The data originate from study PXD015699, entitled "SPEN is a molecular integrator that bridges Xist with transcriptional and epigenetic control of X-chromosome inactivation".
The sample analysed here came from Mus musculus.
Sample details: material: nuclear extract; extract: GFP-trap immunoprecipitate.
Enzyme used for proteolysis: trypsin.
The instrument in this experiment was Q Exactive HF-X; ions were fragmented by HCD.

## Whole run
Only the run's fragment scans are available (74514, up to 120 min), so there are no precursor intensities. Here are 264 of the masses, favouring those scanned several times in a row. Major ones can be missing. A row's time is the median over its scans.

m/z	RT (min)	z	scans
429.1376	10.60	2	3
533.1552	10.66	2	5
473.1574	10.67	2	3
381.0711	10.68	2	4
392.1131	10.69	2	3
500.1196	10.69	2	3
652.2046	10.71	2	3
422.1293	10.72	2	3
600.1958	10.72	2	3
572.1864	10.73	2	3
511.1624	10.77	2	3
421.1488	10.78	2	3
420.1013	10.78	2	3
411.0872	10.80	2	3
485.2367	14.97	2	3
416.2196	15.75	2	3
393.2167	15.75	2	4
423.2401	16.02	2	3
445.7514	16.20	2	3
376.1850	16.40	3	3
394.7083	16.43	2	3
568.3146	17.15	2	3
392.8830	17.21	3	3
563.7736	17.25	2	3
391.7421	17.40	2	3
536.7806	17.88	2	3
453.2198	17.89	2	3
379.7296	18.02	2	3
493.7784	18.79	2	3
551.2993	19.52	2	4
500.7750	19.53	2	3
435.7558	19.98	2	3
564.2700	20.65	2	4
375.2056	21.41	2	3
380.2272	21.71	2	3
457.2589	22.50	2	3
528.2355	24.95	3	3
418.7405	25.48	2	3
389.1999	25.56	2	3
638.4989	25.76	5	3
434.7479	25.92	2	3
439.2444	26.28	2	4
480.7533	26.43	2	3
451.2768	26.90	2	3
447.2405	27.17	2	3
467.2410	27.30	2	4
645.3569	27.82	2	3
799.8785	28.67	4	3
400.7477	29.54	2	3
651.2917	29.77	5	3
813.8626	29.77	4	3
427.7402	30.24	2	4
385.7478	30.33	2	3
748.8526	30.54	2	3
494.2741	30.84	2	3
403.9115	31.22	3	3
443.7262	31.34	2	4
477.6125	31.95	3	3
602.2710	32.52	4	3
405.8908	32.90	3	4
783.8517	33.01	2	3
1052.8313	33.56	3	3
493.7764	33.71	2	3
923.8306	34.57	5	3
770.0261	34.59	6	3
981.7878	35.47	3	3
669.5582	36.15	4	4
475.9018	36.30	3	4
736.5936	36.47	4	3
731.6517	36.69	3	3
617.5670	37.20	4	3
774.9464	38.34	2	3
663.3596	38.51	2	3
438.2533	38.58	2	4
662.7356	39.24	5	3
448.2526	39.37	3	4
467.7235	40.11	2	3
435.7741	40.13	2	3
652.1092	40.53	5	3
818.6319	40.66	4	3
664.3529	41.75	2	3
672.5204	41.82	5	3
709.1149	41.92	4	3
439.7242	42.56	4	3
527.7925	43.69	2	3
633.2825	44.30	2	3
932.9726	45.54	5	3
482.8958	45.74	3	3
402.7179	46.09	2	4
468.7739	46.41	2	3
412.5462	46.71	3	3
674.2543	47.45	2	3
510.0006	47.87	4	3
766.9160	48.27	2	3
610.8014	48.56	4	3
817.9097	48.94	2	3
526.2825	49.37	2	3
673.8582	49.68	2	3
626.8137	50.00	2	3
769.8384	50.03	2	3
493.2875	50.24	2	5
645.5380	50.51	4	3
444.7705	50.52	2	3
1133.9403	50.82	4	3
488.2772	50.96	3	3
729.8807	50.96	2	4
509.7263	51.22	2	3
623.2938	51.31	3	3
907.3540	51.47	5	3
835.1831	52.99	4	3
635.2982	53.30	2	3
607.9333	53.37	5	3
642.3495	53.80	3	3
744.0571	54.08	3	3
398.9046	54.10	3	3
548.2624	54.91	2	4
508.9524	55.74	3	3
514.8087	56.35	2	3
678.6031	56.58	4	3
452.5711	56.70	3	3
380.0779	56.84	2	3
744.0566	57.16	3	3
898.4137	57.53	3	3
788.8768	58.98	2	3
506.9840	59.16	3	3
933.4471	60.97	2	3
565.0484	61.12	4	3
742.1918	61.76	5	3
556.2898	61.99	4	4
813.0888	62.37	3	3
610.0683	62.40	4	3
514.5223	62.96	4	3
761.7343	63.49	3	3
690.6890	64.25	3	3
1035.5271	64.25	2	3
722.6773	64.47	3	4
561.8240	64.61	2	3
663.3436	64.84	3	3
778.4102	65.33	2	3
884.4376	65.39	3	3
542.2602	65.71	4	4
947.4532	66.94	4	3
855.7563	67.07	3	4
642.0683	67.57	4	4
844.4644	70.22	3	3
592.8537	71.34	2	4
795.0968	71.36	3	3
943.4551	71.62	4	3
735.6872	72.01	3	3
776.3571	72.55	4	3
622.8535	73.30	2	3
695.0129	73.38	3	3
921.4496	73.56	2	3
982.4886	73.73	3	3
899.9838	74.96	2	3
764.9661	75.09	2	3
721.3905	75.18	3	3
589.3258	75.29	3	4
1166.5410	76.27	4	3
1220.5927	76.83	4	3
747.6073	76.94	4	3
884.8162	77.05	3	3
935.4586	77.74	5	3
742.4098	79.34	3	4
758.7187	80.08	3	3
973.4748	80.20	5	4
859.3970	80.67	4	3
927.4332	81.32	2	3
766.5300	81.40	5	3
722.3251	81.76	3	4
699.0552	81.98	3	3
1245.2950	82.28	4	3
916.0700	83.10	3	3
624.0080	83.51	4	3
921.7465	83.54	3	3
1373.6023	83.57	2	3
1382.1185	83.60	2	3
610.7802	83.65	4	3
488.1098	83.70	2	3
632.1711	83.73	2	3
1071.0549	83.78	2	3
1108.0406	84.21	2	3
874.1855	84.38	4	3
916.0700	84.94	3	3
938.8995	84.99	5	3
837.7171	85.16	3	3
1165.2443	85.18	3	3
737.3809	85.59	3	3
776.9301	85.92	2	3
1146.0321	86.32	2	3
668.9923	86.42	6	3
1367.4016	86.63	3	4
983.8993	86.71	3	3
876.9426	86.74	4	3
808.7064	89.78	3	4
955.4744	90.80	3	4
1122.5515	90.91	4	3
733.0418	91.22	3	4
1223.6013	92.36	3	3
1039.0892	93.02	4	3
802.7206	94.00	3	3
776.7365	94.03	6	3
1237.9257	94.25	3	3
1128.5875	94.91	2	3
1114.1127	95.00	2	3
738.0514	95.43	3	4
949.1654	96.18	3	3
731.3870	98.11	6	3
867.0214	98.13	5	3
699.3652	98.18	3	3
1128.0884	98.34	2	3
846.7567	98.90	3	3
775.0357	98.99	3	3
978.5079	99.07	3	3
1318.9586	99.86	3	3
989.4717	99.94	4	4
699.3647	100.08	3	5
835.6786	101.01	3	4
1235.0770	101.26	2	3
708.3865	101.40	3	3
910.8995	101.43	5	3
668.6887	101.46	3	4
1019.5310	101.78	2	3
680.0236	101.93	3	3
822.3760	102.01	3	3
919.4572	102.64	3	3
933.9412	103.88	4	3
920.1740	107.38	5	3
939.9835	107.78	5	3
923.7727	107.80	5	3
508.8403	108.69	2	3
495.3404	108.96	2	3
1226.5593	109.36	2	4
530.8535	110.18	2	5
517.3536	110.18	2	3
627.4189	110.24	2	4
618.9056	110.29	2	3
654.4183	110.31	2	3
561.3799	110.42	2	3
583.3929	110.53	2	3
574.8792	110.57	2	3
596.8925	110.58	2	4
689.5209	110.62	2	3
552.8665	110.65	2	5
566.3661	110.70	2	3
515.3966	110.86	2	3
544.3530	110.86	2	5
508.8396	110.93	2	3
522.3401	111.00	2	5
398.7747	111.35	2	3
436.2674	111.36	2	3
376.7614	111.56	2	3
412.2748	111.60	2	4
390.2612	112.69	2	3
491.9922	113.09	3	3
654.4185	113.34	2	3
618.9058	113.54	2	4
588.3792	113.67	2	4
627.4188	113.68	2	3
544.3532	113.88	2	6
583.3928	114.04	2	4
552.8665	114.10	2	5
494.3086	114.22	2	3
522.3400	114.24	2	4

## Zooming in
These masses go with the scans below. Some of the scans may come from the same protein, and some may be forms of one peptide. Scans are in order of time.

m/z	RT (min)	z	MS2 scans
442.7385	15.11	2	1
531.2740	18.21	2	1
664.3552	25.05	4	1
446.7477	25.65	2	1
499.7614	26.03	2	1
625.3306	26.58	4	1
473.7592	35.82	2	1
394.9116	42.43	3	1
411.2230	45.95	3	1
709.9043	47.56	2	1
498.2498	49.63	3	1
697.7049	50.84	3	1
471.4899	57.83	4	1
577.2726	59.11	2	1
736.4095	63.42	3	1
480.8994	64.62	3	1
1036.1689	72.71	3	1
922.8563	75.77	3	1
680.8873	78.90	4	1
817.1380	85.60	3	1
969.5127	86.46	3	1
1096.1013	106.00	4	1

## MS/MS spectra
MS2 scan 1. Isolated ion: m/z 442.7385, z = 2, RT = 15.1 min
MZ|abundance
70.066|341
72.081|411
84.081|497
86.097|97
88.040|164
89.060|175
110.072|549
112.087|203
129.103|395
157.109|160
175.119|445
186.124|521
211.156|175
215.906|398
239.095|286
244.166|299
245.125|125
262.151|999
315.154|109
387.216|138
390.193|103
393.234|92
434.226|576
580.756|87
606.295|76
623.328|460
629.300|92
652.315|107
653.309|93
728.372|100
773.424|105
Fragment ions:
72.081 → V immonium
110.072 → H immonium
112.087 → R-NH3 immonium
157.109 → y1-H2O
175.119 → y1
245.125 → y2-NH3
262.151 → y2
315.154 → y5 2+
393.234 → b3
434.226 → p-NH3 2+
606.295 → b5-NH3
623.328 → b5
629.300 → y5
728.372 → y6
Proposed peptides:
1. RVHTESR	very strong, 98%
Source protein: Kinesin-like protein KIF20A (Kif20a, P97329)

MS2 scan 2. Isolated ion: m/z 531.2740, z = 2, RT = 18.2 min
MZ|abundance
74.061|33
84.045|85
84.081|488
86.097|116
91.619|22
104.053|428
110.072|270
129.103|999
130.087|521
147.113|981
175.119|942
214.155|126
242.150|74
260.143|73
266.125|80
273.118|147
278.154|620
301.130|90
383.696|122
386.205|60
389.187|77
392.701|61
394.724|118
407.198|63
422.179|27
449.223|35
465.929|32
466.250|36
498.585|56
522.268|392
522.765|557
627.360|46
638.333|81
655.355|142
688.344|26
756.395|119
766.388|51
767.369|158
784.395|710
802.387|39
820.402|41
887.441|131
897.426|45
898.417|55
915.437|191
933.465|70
Fragment ions:
84.045 → E-H2O immonium
84.081 → K-NH3 immonium
86.097 → L/I immonium
104.053 → M immonium
129.103 → y1-H2O
130.087 → y1-NH3
147.113 → y1
214.155 → a2
242.150 → b2
260.143 → y2-H2O
278.154 → y2
383.696 → b6-H2O 2+
389.187 → y3-H2O
392.701 → b6 2+
407.198 → y3
522.268 → p-H2O 2+
522.765 → p-NH3 2+
627.360 → a5
638.333 → b5-NH3
655.355 → b5
766.388 → b6-H2O
767.369 → b6-NH3
784.395 → b6
802.387 → y6-H2O
820.402 → y6
887.441 → a7
897.426 → b7-H2O
898.417 → b7-NH3
915.437 → b7
Proposed peptides:
1. QIRQEEMK	very strong, 99%
Source protein: Kinesin-like protein KIF20A (Kif20a, P97329)

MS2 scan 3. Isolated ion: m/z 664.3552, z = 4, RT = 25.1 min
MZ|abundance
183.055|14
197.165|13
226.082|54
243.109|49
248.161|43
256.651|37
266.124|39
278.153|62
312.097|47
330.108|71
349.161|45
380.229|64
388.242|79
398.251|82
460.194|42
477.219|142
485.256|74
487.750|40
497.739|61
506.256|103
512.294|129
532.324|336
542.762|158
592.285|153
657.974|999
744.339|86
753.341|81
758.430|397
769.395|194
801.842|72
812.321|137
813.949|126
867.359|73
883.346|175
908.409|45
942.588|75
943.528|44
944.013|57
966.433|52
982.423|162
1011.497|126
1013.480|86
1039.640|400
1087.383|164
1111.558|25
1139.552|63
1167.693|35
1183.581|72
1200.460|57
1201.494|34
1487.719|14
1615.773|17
Fragment ions:
243.109 → int. GAN
256.651 → b5 2+
349.161 → int. PNH
380.229 → int. PPGK
398.251 → b4
477.219 → int. QPNH
497.739 → b9-NH3 2+
506.256 → b9 2+
512.294 → b5
532.324 → y4
758.430 → y13 2+
769.395 → b7
813.949 → y14-NH3 2+
942.588 → y8
1011.497 → b9
1039.640 → y9
1111.558 → a10
1139.552 → b10
1167.693 → y10
1487.719 → b13
1615.773 → b14
Proposed peptides:
1. RLGANQENQQPNHQPPGKKPFLR	strong, 90%
Source protein: Kinesin-like protein KIF20A (Kif20a, P97329)

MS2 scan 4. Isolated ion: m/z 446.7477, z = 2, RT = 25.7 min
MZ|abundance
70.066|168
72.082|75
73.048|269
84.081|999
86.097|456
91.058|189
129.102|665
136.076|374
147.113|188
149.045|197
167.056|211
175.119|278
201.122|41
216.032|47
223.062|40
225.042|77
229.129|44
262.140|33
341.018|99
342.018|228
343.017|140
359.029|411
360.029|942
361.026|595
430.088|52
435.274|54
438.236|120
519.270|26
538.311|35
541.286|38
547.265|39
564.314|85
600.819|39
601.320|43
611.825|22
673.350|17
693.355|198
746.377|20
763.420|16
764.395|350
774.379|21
Fragment ions:
84.081 → K-NH3 immonium
86.097 → L/I immonium
175.119 → y1
435.274 → y3
438.236 → p-NH3 2+
564.314 → y4
693.355 → y5
746.377 → y6-H2O
764.395 → y6
Proposed peptides:
1. KAEEFLR	very strong, 99%
Source protein: Origin recognition complex subunit 6 (Orc6, Q9WUJ8)

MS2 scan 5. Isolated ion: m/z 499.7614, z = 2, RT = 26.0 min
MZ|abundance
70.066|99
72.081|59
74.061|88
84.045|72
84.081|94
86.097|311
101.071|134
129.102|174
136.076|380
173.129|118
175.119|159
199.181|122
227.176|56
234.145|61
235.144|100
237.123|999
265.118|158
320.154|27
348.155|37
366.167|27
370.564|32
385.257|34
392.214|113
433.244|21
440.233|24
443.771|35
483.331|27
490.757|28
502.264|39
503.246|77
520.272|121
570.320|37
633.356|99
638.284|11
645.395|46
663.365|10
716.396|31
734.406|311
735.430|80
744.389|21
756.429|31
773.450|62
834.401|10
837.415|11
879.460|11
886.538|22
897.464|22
Fragment ions:
74.061 → a1
84.045 → Q-NH3 immonium
84.081 → K-NH3 immonium
86.097 → L/I immonium
101.071 → Q immonium
129.102 → y1-H2O
136.076 → Y immonium
234.145 → y2
237.123 → a2
265.118 → b2
348.155 → b3-H2O
366.167 → b3
392.214 → y4
440.233 → y8-H2O 2+
490.757 → p-H2O 2+
502.264 → y5-H2O
503.246 → y5-NH3
520.272 → y5
633.356 → y6
716.396 → y7-H2O
734.406 → y7
834.401 → b8-H2O
879.460 → y8-H2O
897.464 → y8
Proposed peptides:
1. TYTIQGTSK	very strong, 99%
Source protein: Kinesin-like protein KIF20A (Kif20a, P97329)

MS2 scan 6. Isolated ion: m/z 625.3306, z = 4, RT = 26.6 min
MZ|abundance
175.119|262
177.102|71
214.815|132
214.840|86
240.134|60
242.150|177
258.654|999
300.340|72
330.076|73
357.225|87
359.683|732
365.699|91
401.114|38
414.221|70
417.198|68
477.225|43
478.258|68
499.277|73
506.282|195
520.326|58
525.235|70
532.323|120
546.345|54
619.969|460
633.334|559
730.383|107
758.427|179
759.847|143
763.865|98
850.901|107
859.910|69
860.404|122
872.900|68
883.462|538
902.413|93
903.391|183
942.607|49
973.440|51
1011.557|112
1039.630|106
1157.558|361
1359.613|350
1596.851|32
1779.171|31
Against scan 3, the neutral mass is about 156.10 Da lighter. Recurring here: that scan's y4, y8, y9 and y13 2+. Shifted by that mass: that scan's b4 to 242.150 (b3 here).
Fragment ions:
175.119 → y1
242.150 → b3
520.326 → y9 2+
532.323 → y4
758.427 → y13 2+
942.607 → y8
1039.630 → y9
Proposed peptides:
1. LGANQENQQPNHQPPGKKPFLR	strong, 90%
Source protein: Kinesin-like protein KIF20A (Kif20a, P97329)
Probable co-eluting peptide: LSRFEPPQSDSDGQRR/3 at m/z 625.64, with b3 357.225, b5 633.334, b6 730.383, b10 1157.558, b12 1359.613

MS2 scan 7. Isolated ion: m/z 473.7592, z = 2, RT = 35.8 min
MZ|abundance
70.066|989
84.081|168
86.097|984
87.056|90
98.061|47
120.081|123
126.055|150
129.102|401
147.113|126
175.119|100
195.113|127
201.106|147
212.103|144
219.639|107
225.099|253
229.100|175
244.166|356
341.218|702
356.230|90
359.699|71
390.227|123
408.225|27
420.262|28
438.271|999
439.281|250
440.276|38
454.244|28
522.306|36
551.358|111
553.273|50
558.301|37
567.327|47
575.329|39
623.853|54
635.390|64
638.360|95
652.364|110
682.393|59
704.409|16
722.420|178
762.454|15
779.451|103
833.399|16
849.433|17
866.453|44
Fragment ions:
86.097 → L/I immonium
120.081 → F immonium
175.119 → y1
225.099 → b2
522.306 → y4
635.390 → y5
704.409 → y6-H2O
722.420 → y6
Proposed peptides:
1. SHSIFSIR	very strong, 98%
Source protein: Kinesin-like protein KIF20A (Kif20a, P97329)
Probable co-eluting peptide: LKNPNAPMLPPPK/3 at m/z 472.94, with y1 147.113, y2 244.166, y3 341.218, b3 356.230, y4 438.271, y5 551.358, b5 567.327, b6 638.360, y6 682.393, y7 779.451, b8 866.453

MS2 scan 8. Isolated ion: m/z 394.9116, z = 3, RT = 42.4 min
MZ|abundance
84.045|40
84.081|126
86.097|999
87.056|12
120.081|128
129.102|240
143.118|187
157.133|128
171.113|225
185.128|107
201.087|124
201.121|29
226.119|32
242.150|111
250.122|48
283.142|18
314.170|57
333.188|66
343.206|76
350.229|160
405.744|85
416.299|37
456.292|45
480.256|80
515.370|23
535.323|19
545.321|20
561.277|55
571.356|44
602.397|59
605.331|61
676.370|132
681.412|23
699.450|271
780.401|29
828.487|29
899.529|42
Fragment ions:
84.045 → E-H2O immonium
84.081 → K-NH3 immonium
86.097 → L/I immonium
129.102 → y1-H2O
143.118 → a2
157.133 → int. LA-CO
171.113 → b2
185.128 → int. LA
201.087 → int. AE
242.150 → int. GLA
314.170 → int. LAE
350.229 → y6 2+
405.744 → y7-H2O 2+
416.299 → y3
456.292 → int. SVLR
515.370 → y4
535.323 → y10 2+
602.397 → y5
699.450 → y6
828.487 → y7
899.529 → y8
Proposed peptides:
1. LGLAEPSVLRK	very strong, 99%
Source protein: Origin recognition complex subunit 6 (Orc6, Q9WUJ8)

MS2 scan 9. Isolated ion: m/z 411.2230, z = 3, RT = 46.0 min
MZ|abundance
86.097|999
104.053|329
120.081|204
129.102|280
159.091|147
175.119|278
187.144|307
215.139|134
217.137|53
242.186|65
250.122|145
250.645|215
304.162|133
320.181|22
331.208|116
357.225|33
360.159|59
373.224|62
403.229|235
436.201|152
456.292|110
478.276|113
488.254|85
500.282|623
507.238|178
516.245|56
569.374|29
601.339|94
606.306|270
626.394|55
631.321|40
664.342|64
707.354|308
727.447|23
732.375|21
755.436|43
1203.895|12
Fragment ions:
86.097 → L/I immonium
104.053 → M immonium
175.119 → y1
242.186 → b2
250.645 → y4 2+
304.162 → y2
360.159 → int. MID
373.224 → b3
403.229 → y3
488.254 → int. KMID
500.282 → y4
601.339 → b5
631.321 → y5
732.375 → b6
Proposed peptides:
1. IKMIDMPVER	very strong, 98%
Source protein: RNA-binding protein with serine-rich domain 1 (Rnps1, Q99M28)
Probable co-eluting peptide: TRVVLGEFGVR/3 at m/z 411.58, with y3 331.208, b3 357.225, b4 456.292, y4 478.276, b5 569.374, b6 626.394, y6 664.342, b7 755.436

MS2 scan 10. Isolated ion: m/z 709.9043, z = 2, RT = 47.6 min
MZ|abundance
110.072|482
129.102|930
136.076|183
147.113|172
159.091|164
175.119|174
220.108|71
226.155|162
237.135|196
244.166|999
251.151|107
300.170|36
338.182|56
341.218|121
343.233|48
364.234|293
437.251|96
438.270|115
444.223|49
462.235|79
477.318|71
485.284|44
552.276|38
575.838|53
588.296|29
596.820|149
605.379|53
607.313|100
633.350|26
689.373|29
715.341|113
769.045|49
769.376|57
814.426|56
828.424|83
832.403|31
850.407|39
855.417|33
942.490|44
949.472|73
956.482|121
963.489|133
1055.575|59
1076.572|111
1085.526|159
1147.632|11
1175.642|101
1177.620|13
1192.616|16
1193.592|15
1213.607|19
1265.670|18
Fragment ions:
110.072 → H immonium
129.102 → y1-H2O
147.113 → y1
226.155 → y2-H2O
244.166 → y2
251.151 → int. LH
343.233 → y3
364.234 → b3
477.318 → b4
596.820 → y11 2+
605.379 → b5
814.426 → y8
942.490 → y9
963.489 → b9
1055.575 → y10
1076.572 → b10
1175.642 → b11
Proposed peptides:
1. ILHLQGEGDIVPK	very strong, 99%
Source protein: Kinesin-like protein KIF20A (Kif20a, P97329)

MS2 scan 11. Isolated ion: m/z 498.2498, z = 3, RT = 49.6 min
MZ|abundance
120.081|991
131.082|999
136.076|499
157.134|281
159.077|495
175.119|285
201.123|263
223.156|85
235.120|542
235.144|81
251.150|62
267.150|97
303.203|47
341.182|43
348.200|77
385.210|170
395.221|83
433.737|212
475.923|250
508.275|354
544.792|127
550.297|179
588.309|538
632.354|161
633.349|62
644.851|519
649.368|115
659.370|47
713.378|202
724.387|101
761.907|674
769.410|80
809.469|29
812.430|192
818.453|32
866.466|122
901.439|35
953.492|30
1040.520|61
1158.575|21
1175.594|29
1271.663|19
Fragment ions:
120.081 → F immonium
131.082 → a2
159.077 → b2
175.119 → y1
385.210 → y6 2+
433.737 → y7 2+
632.354 → y5
769.410 → y6
866.466 → y7
953.492 → y8
1040.520 → y9
Proposed peptides:
1. TGFFSSPHMVQVR	very strong, 99%
Source protein: Folylpolyglutamate synthase, mitochondrial (Fpgs, P48760)

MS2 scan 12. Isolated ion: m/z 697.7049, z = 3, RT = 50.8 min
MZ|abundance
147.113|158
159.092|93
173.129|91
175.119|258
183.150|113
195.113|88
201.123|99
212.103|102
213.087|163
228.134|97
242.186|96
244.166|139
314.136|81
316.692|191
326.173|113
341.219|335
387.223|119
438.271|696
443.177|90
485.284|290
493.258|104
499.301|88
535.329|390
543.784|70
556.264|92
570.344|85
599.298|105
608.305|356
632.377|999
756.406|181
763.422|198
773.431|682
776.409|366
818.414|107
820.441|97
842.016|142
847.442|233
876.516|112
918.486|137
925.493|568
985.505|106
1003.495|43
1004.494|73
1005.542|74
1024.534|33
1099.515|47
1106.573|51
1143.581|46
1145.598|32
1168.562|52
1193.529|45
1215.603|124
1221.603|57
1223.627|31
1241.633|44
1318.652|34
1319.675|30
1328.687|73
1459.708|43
Fragment ions:
147.113 → y1
195.113 → int. PP
213.087 → int. DP
244.166 → y2
314.136 → int. PDT
316.692 → y6 2+
326.173 → int. PLD
341.219 → y3
387.223 → b6 2+
438.271 → y4
443.177 → int. PDTE
493.258 → b8 2+
535.329 → y5
543.784 → b9 2+
556.264 → int. PDTEL
599.298 → b10-H2O 2+
608.305 → b10 2+
632.377 → y6
756.406 → b6-NH3
763.422 → y7
773.431 → b6
818.414 → b14-H2O 2+
985.505 → b8
1005.542 → y9
1215.603 → b10
1221.603 → y11
1328.687 → b11
1459.708 → b12
Proposed peptides:
1. RKYPLDPDTELMPPPPPK	very strong, 99%
Source protein: mRNA-capping enzyme (Rngtt, O55236)

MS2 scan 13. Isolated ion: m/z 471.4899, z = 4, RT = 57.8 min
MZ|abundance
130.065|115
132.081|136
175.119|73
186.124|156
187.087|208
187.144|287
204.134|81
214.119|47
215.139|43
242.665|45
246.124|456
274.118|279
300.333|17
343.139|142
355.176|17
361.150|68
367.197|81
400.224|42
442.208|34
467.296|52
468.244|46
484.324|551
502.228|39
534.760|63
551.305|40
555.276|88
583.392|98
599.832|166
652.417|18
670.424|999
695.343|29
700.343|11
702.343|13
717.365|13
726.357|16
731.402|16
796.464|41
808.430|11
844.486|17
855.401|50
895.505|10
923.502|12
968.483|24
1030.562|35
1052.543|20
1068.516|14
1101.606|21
Fragment ions:
186.124 → a2
204.134 → y2
214.119 → b2
367.197 → y3
468.244 → y4
534.760 → b9 2+
555.276 → y5
695.343 → b6
702.343 → y6
808.430 → b7
1068.516 → b9
Proposed peptides:
1. NVTKDHIMEIFSTYGK	strong, 90%
Source protein: RNA-binding protein with serine-rich domain 1 (Rnps1, Q99M28)
Probable co-eluting peptide: TLPAWIREGLEK/3 at m/z 471.60, with b2 215.139, y6 731.402, y7 844.486, y8 1030.562, y9 1101.606

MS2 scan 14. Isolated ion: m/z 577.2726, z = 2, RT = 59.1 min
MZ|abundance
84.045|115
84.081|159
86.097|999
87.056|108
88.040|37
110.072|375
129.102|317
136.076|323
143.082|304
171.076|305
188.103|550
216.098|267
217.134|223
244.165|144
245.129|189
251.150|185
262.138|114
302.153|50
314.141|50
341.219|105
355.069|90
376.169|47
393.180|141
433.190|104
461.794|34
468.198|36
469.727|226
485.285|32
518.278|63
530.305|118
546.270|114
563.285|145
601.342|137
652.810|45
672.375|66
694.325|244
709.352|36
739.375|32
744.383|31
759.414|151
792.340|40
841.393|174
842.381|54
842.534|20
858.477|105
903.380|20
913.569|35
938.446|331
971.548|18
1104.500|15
Fragment ions:
84.081 → K-NH3 immonium
86.097 → L/I immonium
87.056 → a1
88.040 → D immonium
129.102 → y1-H2O
188.103 → a2
216.098 → b2
217.134 → int. PF-CO
245.129 → int. PF
262.138 → y2
302.153 → int. MGI
376.169 → int. PFM
393.180 → y3
433.190 → int. PFMG
469.727 → y8 2+
546.270 → int. PFMGI
563.285 → y5
694.325 → y6
841.393 → y7
938.446 → y8
Proposed peptides:
1. NTPFMGIMDK	very strong, 99%
Source protein: Protein TANC1 (Tanc1, Q0VGY8)
Probable co-eluting peptide: VASVSQNAIVSAAGNIAR/3 at m/z 576.65, with y5 530.305, y6 601.342, y7 672.375, y8 759.414, y9 858.477

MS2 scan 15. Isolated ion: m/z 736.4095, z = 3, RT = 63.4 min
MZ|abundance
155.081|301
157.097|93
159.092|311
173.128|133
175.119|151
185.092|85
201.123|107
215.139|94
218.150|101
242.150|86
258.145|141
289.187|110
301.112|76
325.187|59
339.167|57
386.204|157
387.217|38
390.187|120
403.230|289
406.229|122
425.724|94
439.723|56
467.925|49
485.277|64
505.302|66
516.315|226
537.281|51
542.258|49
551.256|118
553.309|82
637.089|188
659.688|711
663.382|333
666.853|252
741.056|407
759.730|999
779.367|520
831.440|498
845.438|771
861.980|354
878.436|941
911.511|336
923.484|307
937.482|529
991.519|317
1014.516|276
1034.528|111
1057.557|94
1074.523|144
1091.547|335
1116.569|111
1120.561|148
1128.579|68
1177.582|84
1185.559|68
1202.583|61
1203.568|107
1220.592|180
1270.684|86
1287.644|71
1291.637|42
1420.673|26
Fragment ions:
258.145 → b3
386.204 → b4
406.229 → y4
485.277 → b5
505.302 → y5
861.980 → y15 2+
911.511 → y16 2+
Proposed peptides:
1. SGLQVEDLNRLNIIHVTGTK	strong, 90%
Source protein: Folylpolyglutamate synthase, mitochondrial (Fpgs, P48760)

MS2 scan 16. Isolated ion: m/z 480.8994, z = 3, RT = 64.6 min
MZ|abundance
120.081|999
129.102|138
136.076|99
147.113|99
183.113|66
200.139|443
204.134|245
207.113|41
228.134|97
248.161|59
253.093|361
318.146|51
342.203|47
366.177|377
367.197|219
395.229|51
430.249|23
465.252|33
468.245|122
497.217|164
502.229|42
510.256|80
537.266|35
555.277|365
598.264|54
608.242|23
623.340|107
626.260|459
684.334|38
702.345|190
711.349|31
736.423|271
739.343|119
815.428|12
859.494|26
Compared with scan 13, this peptide measures about 442.25 Da lighter. Shared peaks include scan 13's y2, y3, y4, y5 and y6. Moved by the same mass: that scan's b6 to 253.093 (b2 here), b7 to 366.177 (b3 here), b9 to 626.260 (b5 here).
Fragment ions:
120.081 → F immonium
129.102 → y1-H2O
136.076 → Y immonium
147.113 → y1
204.134 → y2
253.093 → b2
366.177 → b3
367.197 → y3
468.245 → y4
497.217 → b4
537.266 → y5-H2O
555.277 → y5
598.264 → a5
626.260 → b5
684.334 → y6-H2O
702.345 → y6
711.349 → a6
739.343 → b6
815.428 → y7
Proposed peptides:
1. DHIMEIFSTYGK	very strong, 99%
Source protein: RNA-binding protein with serine-rich domain 1 (Rnps1, Q99M28)

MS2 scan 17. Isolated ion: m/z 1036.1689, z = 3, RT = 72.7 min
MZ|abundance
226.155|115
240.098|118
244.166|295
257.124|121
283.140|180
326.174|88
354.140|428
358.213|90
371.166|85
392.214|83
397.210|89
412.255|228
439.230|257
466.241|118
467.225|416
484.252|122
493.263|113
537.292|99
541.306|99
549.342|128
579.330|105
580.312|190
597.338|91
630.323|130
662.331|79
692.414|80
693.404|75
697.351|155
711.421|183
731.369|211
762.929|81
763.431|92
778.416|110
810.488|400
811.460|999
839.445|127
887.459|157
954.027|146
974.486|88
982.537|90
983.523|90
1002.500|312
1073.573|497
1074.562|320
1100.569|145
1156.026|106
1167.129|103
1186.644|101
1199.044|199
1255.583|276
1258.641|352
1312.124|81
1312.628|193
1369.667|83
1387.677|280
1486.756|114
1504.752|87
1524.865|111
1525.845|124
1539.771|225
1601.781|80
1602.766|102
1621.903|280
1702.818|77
Fragment ions:
240.098 → b2-NH3
257.124 → b2
354.140 → b3-NH3
371.166 → b3
392.214 → y4
439.230 → int. VTHT
466.241 → b4-H2O
467.225 → b4-NH3
484.252 → b4
493.263 → y5
579.330 → b5-H2O
580.312 → b5-NH3
597.338 → b5
630.323 → y6
692.414 → b6-H2O
731.369 → y7
887.459 → y9
1100.569 → y11
1199.044 → y23 2+
1255.583 → y24 2+
1258.641 → y13
1312.124 → y25 2+
1312.628 → y25 2+ iso1
1369.667 → y14-H2O
1387.677 → y14
1486.756 → y15
1601.781 → y16
1702.818 → y17
Proposed peptides:
1. QQNLILSYAEDETDVEGTVNGVTHTSTGK	very strong, 99%
Source protein: a variant or close relative of DnaJ homolog subfamily A member 3, mitochondrial (Dnaja3, Q99M87)

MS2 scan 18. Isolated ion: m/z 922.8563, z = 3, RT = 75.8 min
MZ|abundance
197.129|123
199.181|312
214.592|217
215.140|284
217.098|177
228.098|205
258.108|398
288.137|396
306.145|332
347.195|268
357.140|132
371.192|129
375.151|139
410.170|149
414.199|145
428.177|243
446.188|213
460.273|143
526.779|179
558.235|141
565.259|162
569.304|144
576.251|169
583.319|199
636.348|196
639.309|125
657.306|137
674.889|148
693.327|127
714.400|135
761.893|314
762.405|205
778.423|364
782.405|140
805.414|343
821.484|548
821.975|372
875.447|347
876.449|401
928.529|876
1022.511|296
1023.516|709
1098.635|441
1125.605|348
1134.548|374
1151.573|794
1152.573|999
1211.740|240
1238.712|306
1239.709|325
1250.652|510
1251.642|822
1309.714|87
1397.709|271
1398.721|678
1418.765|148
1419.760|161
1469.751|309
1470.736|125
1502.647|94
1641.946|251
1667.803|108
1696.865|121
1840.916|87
Fragment ions:
217.098 → b2-H2O
288.137 → b3-H2O
306.145 → b3
674.889 → y12 2+
778.423 → b15 2+
821.484 → y15 2+
928.529 → y8
1098.635 → y10
1125.605 → b11
1418.765 → b14
1419.760 → b14 iso1
1641.946 → y15
Proposed peptides:
1. FSALASQLVHAPPVHLGIPSLHSFIK	weak, 60%
2. another sequence or form	weak, 40%
Source protein: Kinesin-like protein KIF20A (Kif20a, P97329), if the peptide is right
Probable co-eluting peptide: STGEAFVQFASQEIAEK/2 at m/z 921.45, with y3 347.195, b4 375.151, b5 446.188, y4 460.273, y8 875.447, y9 1022.511

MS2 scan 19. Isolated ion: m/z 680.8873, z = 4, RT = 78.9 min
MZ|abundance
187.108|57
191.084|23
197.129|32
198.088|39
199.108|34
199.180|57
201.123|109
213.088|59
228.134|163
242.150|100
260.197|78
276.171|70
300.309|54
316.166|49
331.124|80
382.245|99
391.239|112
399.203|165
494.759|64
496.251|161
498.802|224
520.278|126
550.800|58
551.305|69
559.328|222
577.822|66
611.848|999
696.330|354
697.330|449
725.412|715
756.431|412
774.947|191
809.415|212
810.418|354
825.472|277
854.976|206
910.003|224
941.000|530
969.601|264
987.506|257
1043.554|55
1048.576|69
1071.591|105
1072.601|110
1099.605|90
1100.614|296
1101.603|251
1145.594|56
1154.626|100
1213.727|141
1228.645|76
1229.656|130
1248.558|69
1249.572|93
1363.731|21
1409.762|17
Fragment ions:
197.129 → int. VP
201.123 → int. TV
228.134 → b3
276.171 → int. FK
316.166 → int. PAF
382.245 → int. KPGV
498.802 → y9 2+
559.328 → y4
577.822 → b12-H2O 2+
611.848 → y11 2+
725.412 → y13 2+
756.431 → b8
774.947 → y14 2+
825.472 → y15 2+
1071.591 → b11
1072.601 → b22-H2O 2+
1100.614 → y21-H2O 2+
1154.626 → b12-H2O
Proposed peptides:
1. GGIFKPGVPAFTVVQPEGPLAVLRDR	strong, 90%
Source protein: Folylpolyglutamate synthase, mitochondrial (Fpgs, P48760)

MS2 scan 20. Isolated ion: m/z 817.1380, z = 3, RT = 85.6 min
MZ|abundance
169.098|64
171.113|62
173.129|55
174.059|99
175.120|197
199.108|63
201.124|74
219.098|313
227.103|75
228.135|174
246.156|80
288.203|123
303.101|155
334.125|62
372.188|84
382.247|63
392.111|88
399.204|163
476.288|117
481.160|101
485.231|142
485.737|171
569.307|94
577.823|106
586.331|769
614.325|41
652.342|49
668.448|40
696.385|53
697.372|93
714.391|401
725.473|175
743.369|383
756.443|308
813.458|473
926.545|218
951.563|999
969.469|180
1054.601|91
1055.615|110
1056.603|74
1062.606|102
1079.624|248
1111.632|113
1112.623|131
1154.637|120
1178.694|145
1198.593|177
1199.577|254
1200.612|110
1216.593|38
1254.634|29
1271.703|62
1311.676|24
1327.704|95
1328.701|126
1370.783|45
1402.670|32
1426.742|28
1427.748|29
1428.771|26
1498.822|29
Against scan 19, the neutral mass is about 271.13 Da lighter. Shared peaks include that scan's b3 and b8. Moved by the same mass, divided by the ion's charge: that scan's y4 to 288.203 (y2 here), y11 2+ to 476.288 (y9 2+ here).
Fragment ions:
175.120 → y1
228.135 → b3
288.203 → y2
382.247 → int. KPGV
476.288 → y9 2+
569.307 → int. PGVPAF
577.823 → b12-H2O 2+
668.448 → y6
725.473 → y7
756.443 → b8
951.563 → y9
1062.606 → y10-NH3
1079.624 → y10
1111.632 → y21 2+
1154.637 → b12-H2O
1178.694 → y11
1271.703 → b13
1370.783 → b14
Proposed peptides:
1. GGIFKPGVPAFTVVQPEGPLAVLR	strong, 90%
Source protein: Folylpolyglutamate synthase, mitochondrial (Fpgs, P48760)

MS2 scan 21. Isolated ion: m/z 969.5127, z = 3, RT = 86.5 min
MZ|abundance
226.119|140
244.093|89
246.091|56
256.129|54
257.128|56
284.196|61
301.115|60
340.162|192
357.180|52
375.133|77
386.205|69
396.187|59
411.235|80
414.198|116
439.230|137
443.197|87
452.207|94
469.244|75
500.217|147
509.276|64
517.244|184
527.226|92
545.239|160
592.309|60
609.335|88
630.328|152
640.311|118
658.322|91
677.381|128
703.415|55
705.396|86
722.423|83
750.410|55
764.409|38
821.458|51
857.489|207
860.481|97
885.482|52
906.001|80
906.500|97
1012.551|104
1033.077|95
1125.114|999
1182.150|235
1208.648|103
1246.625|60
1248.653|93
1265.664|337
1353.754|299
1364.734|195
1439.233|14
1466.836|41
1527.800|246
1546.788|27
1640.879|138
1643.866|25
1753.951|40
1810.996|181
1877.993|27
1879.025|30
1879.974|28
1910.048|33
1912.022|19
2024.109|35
Fragment ions:
226.119 → int. PQ
244.093 → int. GGE
246.091 → b3
284.196 → int. GLL
301.115 → int. GGEG
340.162 → int. PQN
357.180 → int. GEGL
375.133 → b4
439.230 → int. PQNV
517.244 → a6
527.226 → b6-H2O
545.239 → b6
609.335 → int. PQNVGL
630.328 → a7
640.311 → b7-H2O
658.322 → b7
703.415 → y6
764.409 → y13 2+
906.001 → y16 2+
906.500 → y16 2+ iso1
1012.551 → y18 2+
1125.114 → y20 2+
1208.648 → y10
1248.653 → b13-H2O
1265.664 → y11
1364.734 → y12
1527.800 → y13
1640.879 → y14
1753.951 → y15
1810.996 → y16
1910.048 → y17
2024.109 → y18
Proposed peptides:
1. MGGEGLLPQNVGLLYVGGYERPFAQIK	very strong, 99%
Source protein: mRNA-capping enzyme (Rngtt, O55236)

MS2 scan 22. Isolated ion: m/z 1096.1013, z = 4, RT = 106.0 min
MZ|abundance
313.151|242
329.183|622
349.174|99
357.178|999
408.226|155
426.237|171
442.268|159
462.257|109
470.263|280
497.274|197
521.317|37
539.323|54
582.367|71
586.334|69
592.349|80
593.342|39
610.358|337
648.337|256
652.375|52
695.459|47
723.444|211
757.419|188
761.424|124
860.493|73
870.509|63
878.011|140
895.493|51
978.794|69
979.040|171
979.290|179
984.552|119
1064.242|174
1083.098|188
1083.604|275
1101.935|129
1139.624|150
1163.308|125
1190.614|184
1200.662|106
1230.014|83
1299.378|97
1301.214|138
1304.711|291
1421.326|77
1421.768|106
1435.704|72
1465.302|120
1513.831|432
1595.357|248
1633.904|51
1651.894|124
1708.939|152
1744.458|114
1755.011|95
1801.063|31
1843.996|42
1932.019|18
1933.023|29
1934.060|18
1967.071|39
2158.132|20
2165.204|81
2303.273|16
Fragment ions:
313.151 → int. PQS
329.183 → a4
349.174 → y3
357.178 → b4
426.237 → int. LPQS
442.268 → a5
462.257 → y4
470.263 → b5
497.274 → int. PQSLA
610.358 → int. PQSLAL
648.337 → y5
757.419 → y13 2+
761.424 → y6
860.493 → y7
878.011 → y15 2+
895.493 → b9
1083.098 → y19 2+
1083.604 → y19 2+ iso1
1190.614 → y10
1200.662 → y32 3+
1304.711 → y35 3+
1513.831 → y13
1595.357 → y28 2+
1651.894 → y29 2+
1755.011 → y15
1967.071 → b19
2165.204 → y19
Proposed peptides:
1. DAGILPQSLALIFNSLQGQLHPTPDLKPLLSNEVIWLDSK	strong, 90%
Source protein: Kinesin-like protein KIF20A (Kif20a, P97329)

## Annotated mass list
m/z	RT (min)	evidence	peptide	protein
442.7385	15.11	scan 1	RVHTESR	Kif20a
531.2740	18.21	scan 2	QIRQEEMK	Kif20a
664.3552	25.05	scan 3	RLGANQENQQPNHQPPGKKPFLR	Kif20a
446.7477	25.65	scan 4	KAEEFLR	Orc6
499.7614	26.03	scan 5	TYTIQGTSK	Kif20a
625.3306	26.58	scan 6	LGANQENQQPNHQPPGKKPFLR	Kif20a
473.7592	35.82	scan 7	SHSIFSIR	Kif20a
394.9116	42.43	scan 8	LGLAEPSVLRK	Orc6
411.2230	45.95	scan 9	IKMIDMPVER	Rnps1
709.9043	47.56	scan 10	ILHLQGEGDIVPK	Kif20a
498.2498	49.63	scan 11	TGFFSSPHMVQVR	Fpgs
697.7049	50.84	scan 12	RKYPLDPDTELMPPPPPK	Rngtt
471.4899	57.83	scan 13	NVTKDHIMEIFSTYGK	Rnps1
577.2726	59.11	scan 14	NTPFMGIMDK	Tanc1
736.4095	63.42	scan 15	SGLQVEDLNRLNIIHVTGTK	Fpgs
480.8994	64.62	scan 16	DHIMEIFSTYGK	Rnps1
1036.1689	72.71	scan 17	QQNLILSYAEDETDVEGTVNGVTHTSTGK	a variant or close relative of Dnaja3
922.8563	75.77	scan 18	FSALASQLVHAPPVHLGIPSLHSFIK (uncertain)	Kif20a, if the peptide is right
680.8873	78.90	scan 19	GGIFKPGVPAFTVVQPEGPLAVLRDR	Fpgs
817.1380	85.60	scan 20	GGIFKPGVPAFTVVQPEGPLAVLR	Fpgs
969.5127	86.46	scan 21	MGGEGLLPQNVGLLYVGGYERPFAQIK	Rngtt
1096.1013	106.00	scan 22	DAGILPQSLALIFNSLQGQLHPTPDLKPLLSNEVIWLDSK	Kif20a

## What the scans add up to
- Scans 1, 2, 3, 5, 6, 7, 10 and 22: 8 peptides of Kinesin-like protein KIF20A (Kif20a, P97329). These scans cover residues 166-222, 243-249, 379-399 and 827-849 of its 887 residues. Scan 18 may belong here too.
- Scans 4 and 8: 2 peptides of Origin recognition complex subunit 6 (Orc6, Q9WUJ8). These scans cover residues 13-29 of its 262 residues.
- Scans 9, 13 and 16: 3 peptides of RNA-binding protein with serine-rich domain 1 (Rnps1, Q99M28). These scans cover residues 171-196 of its 305 residues.
- Scans 11, 15, 19 and 20: 4 peptides of Folylpolyglutamate synthase, mitochondrial (Fpgs, P48760). These scans cover residues 86-105, 125-137 and 244-269 of its 587 residues.
- Scans 12 and 21: 2 peptides of mRNA-capping enzyme (Rngtt, O55236). These scans cover residues 476-502 and 574-591 of its 597 residues.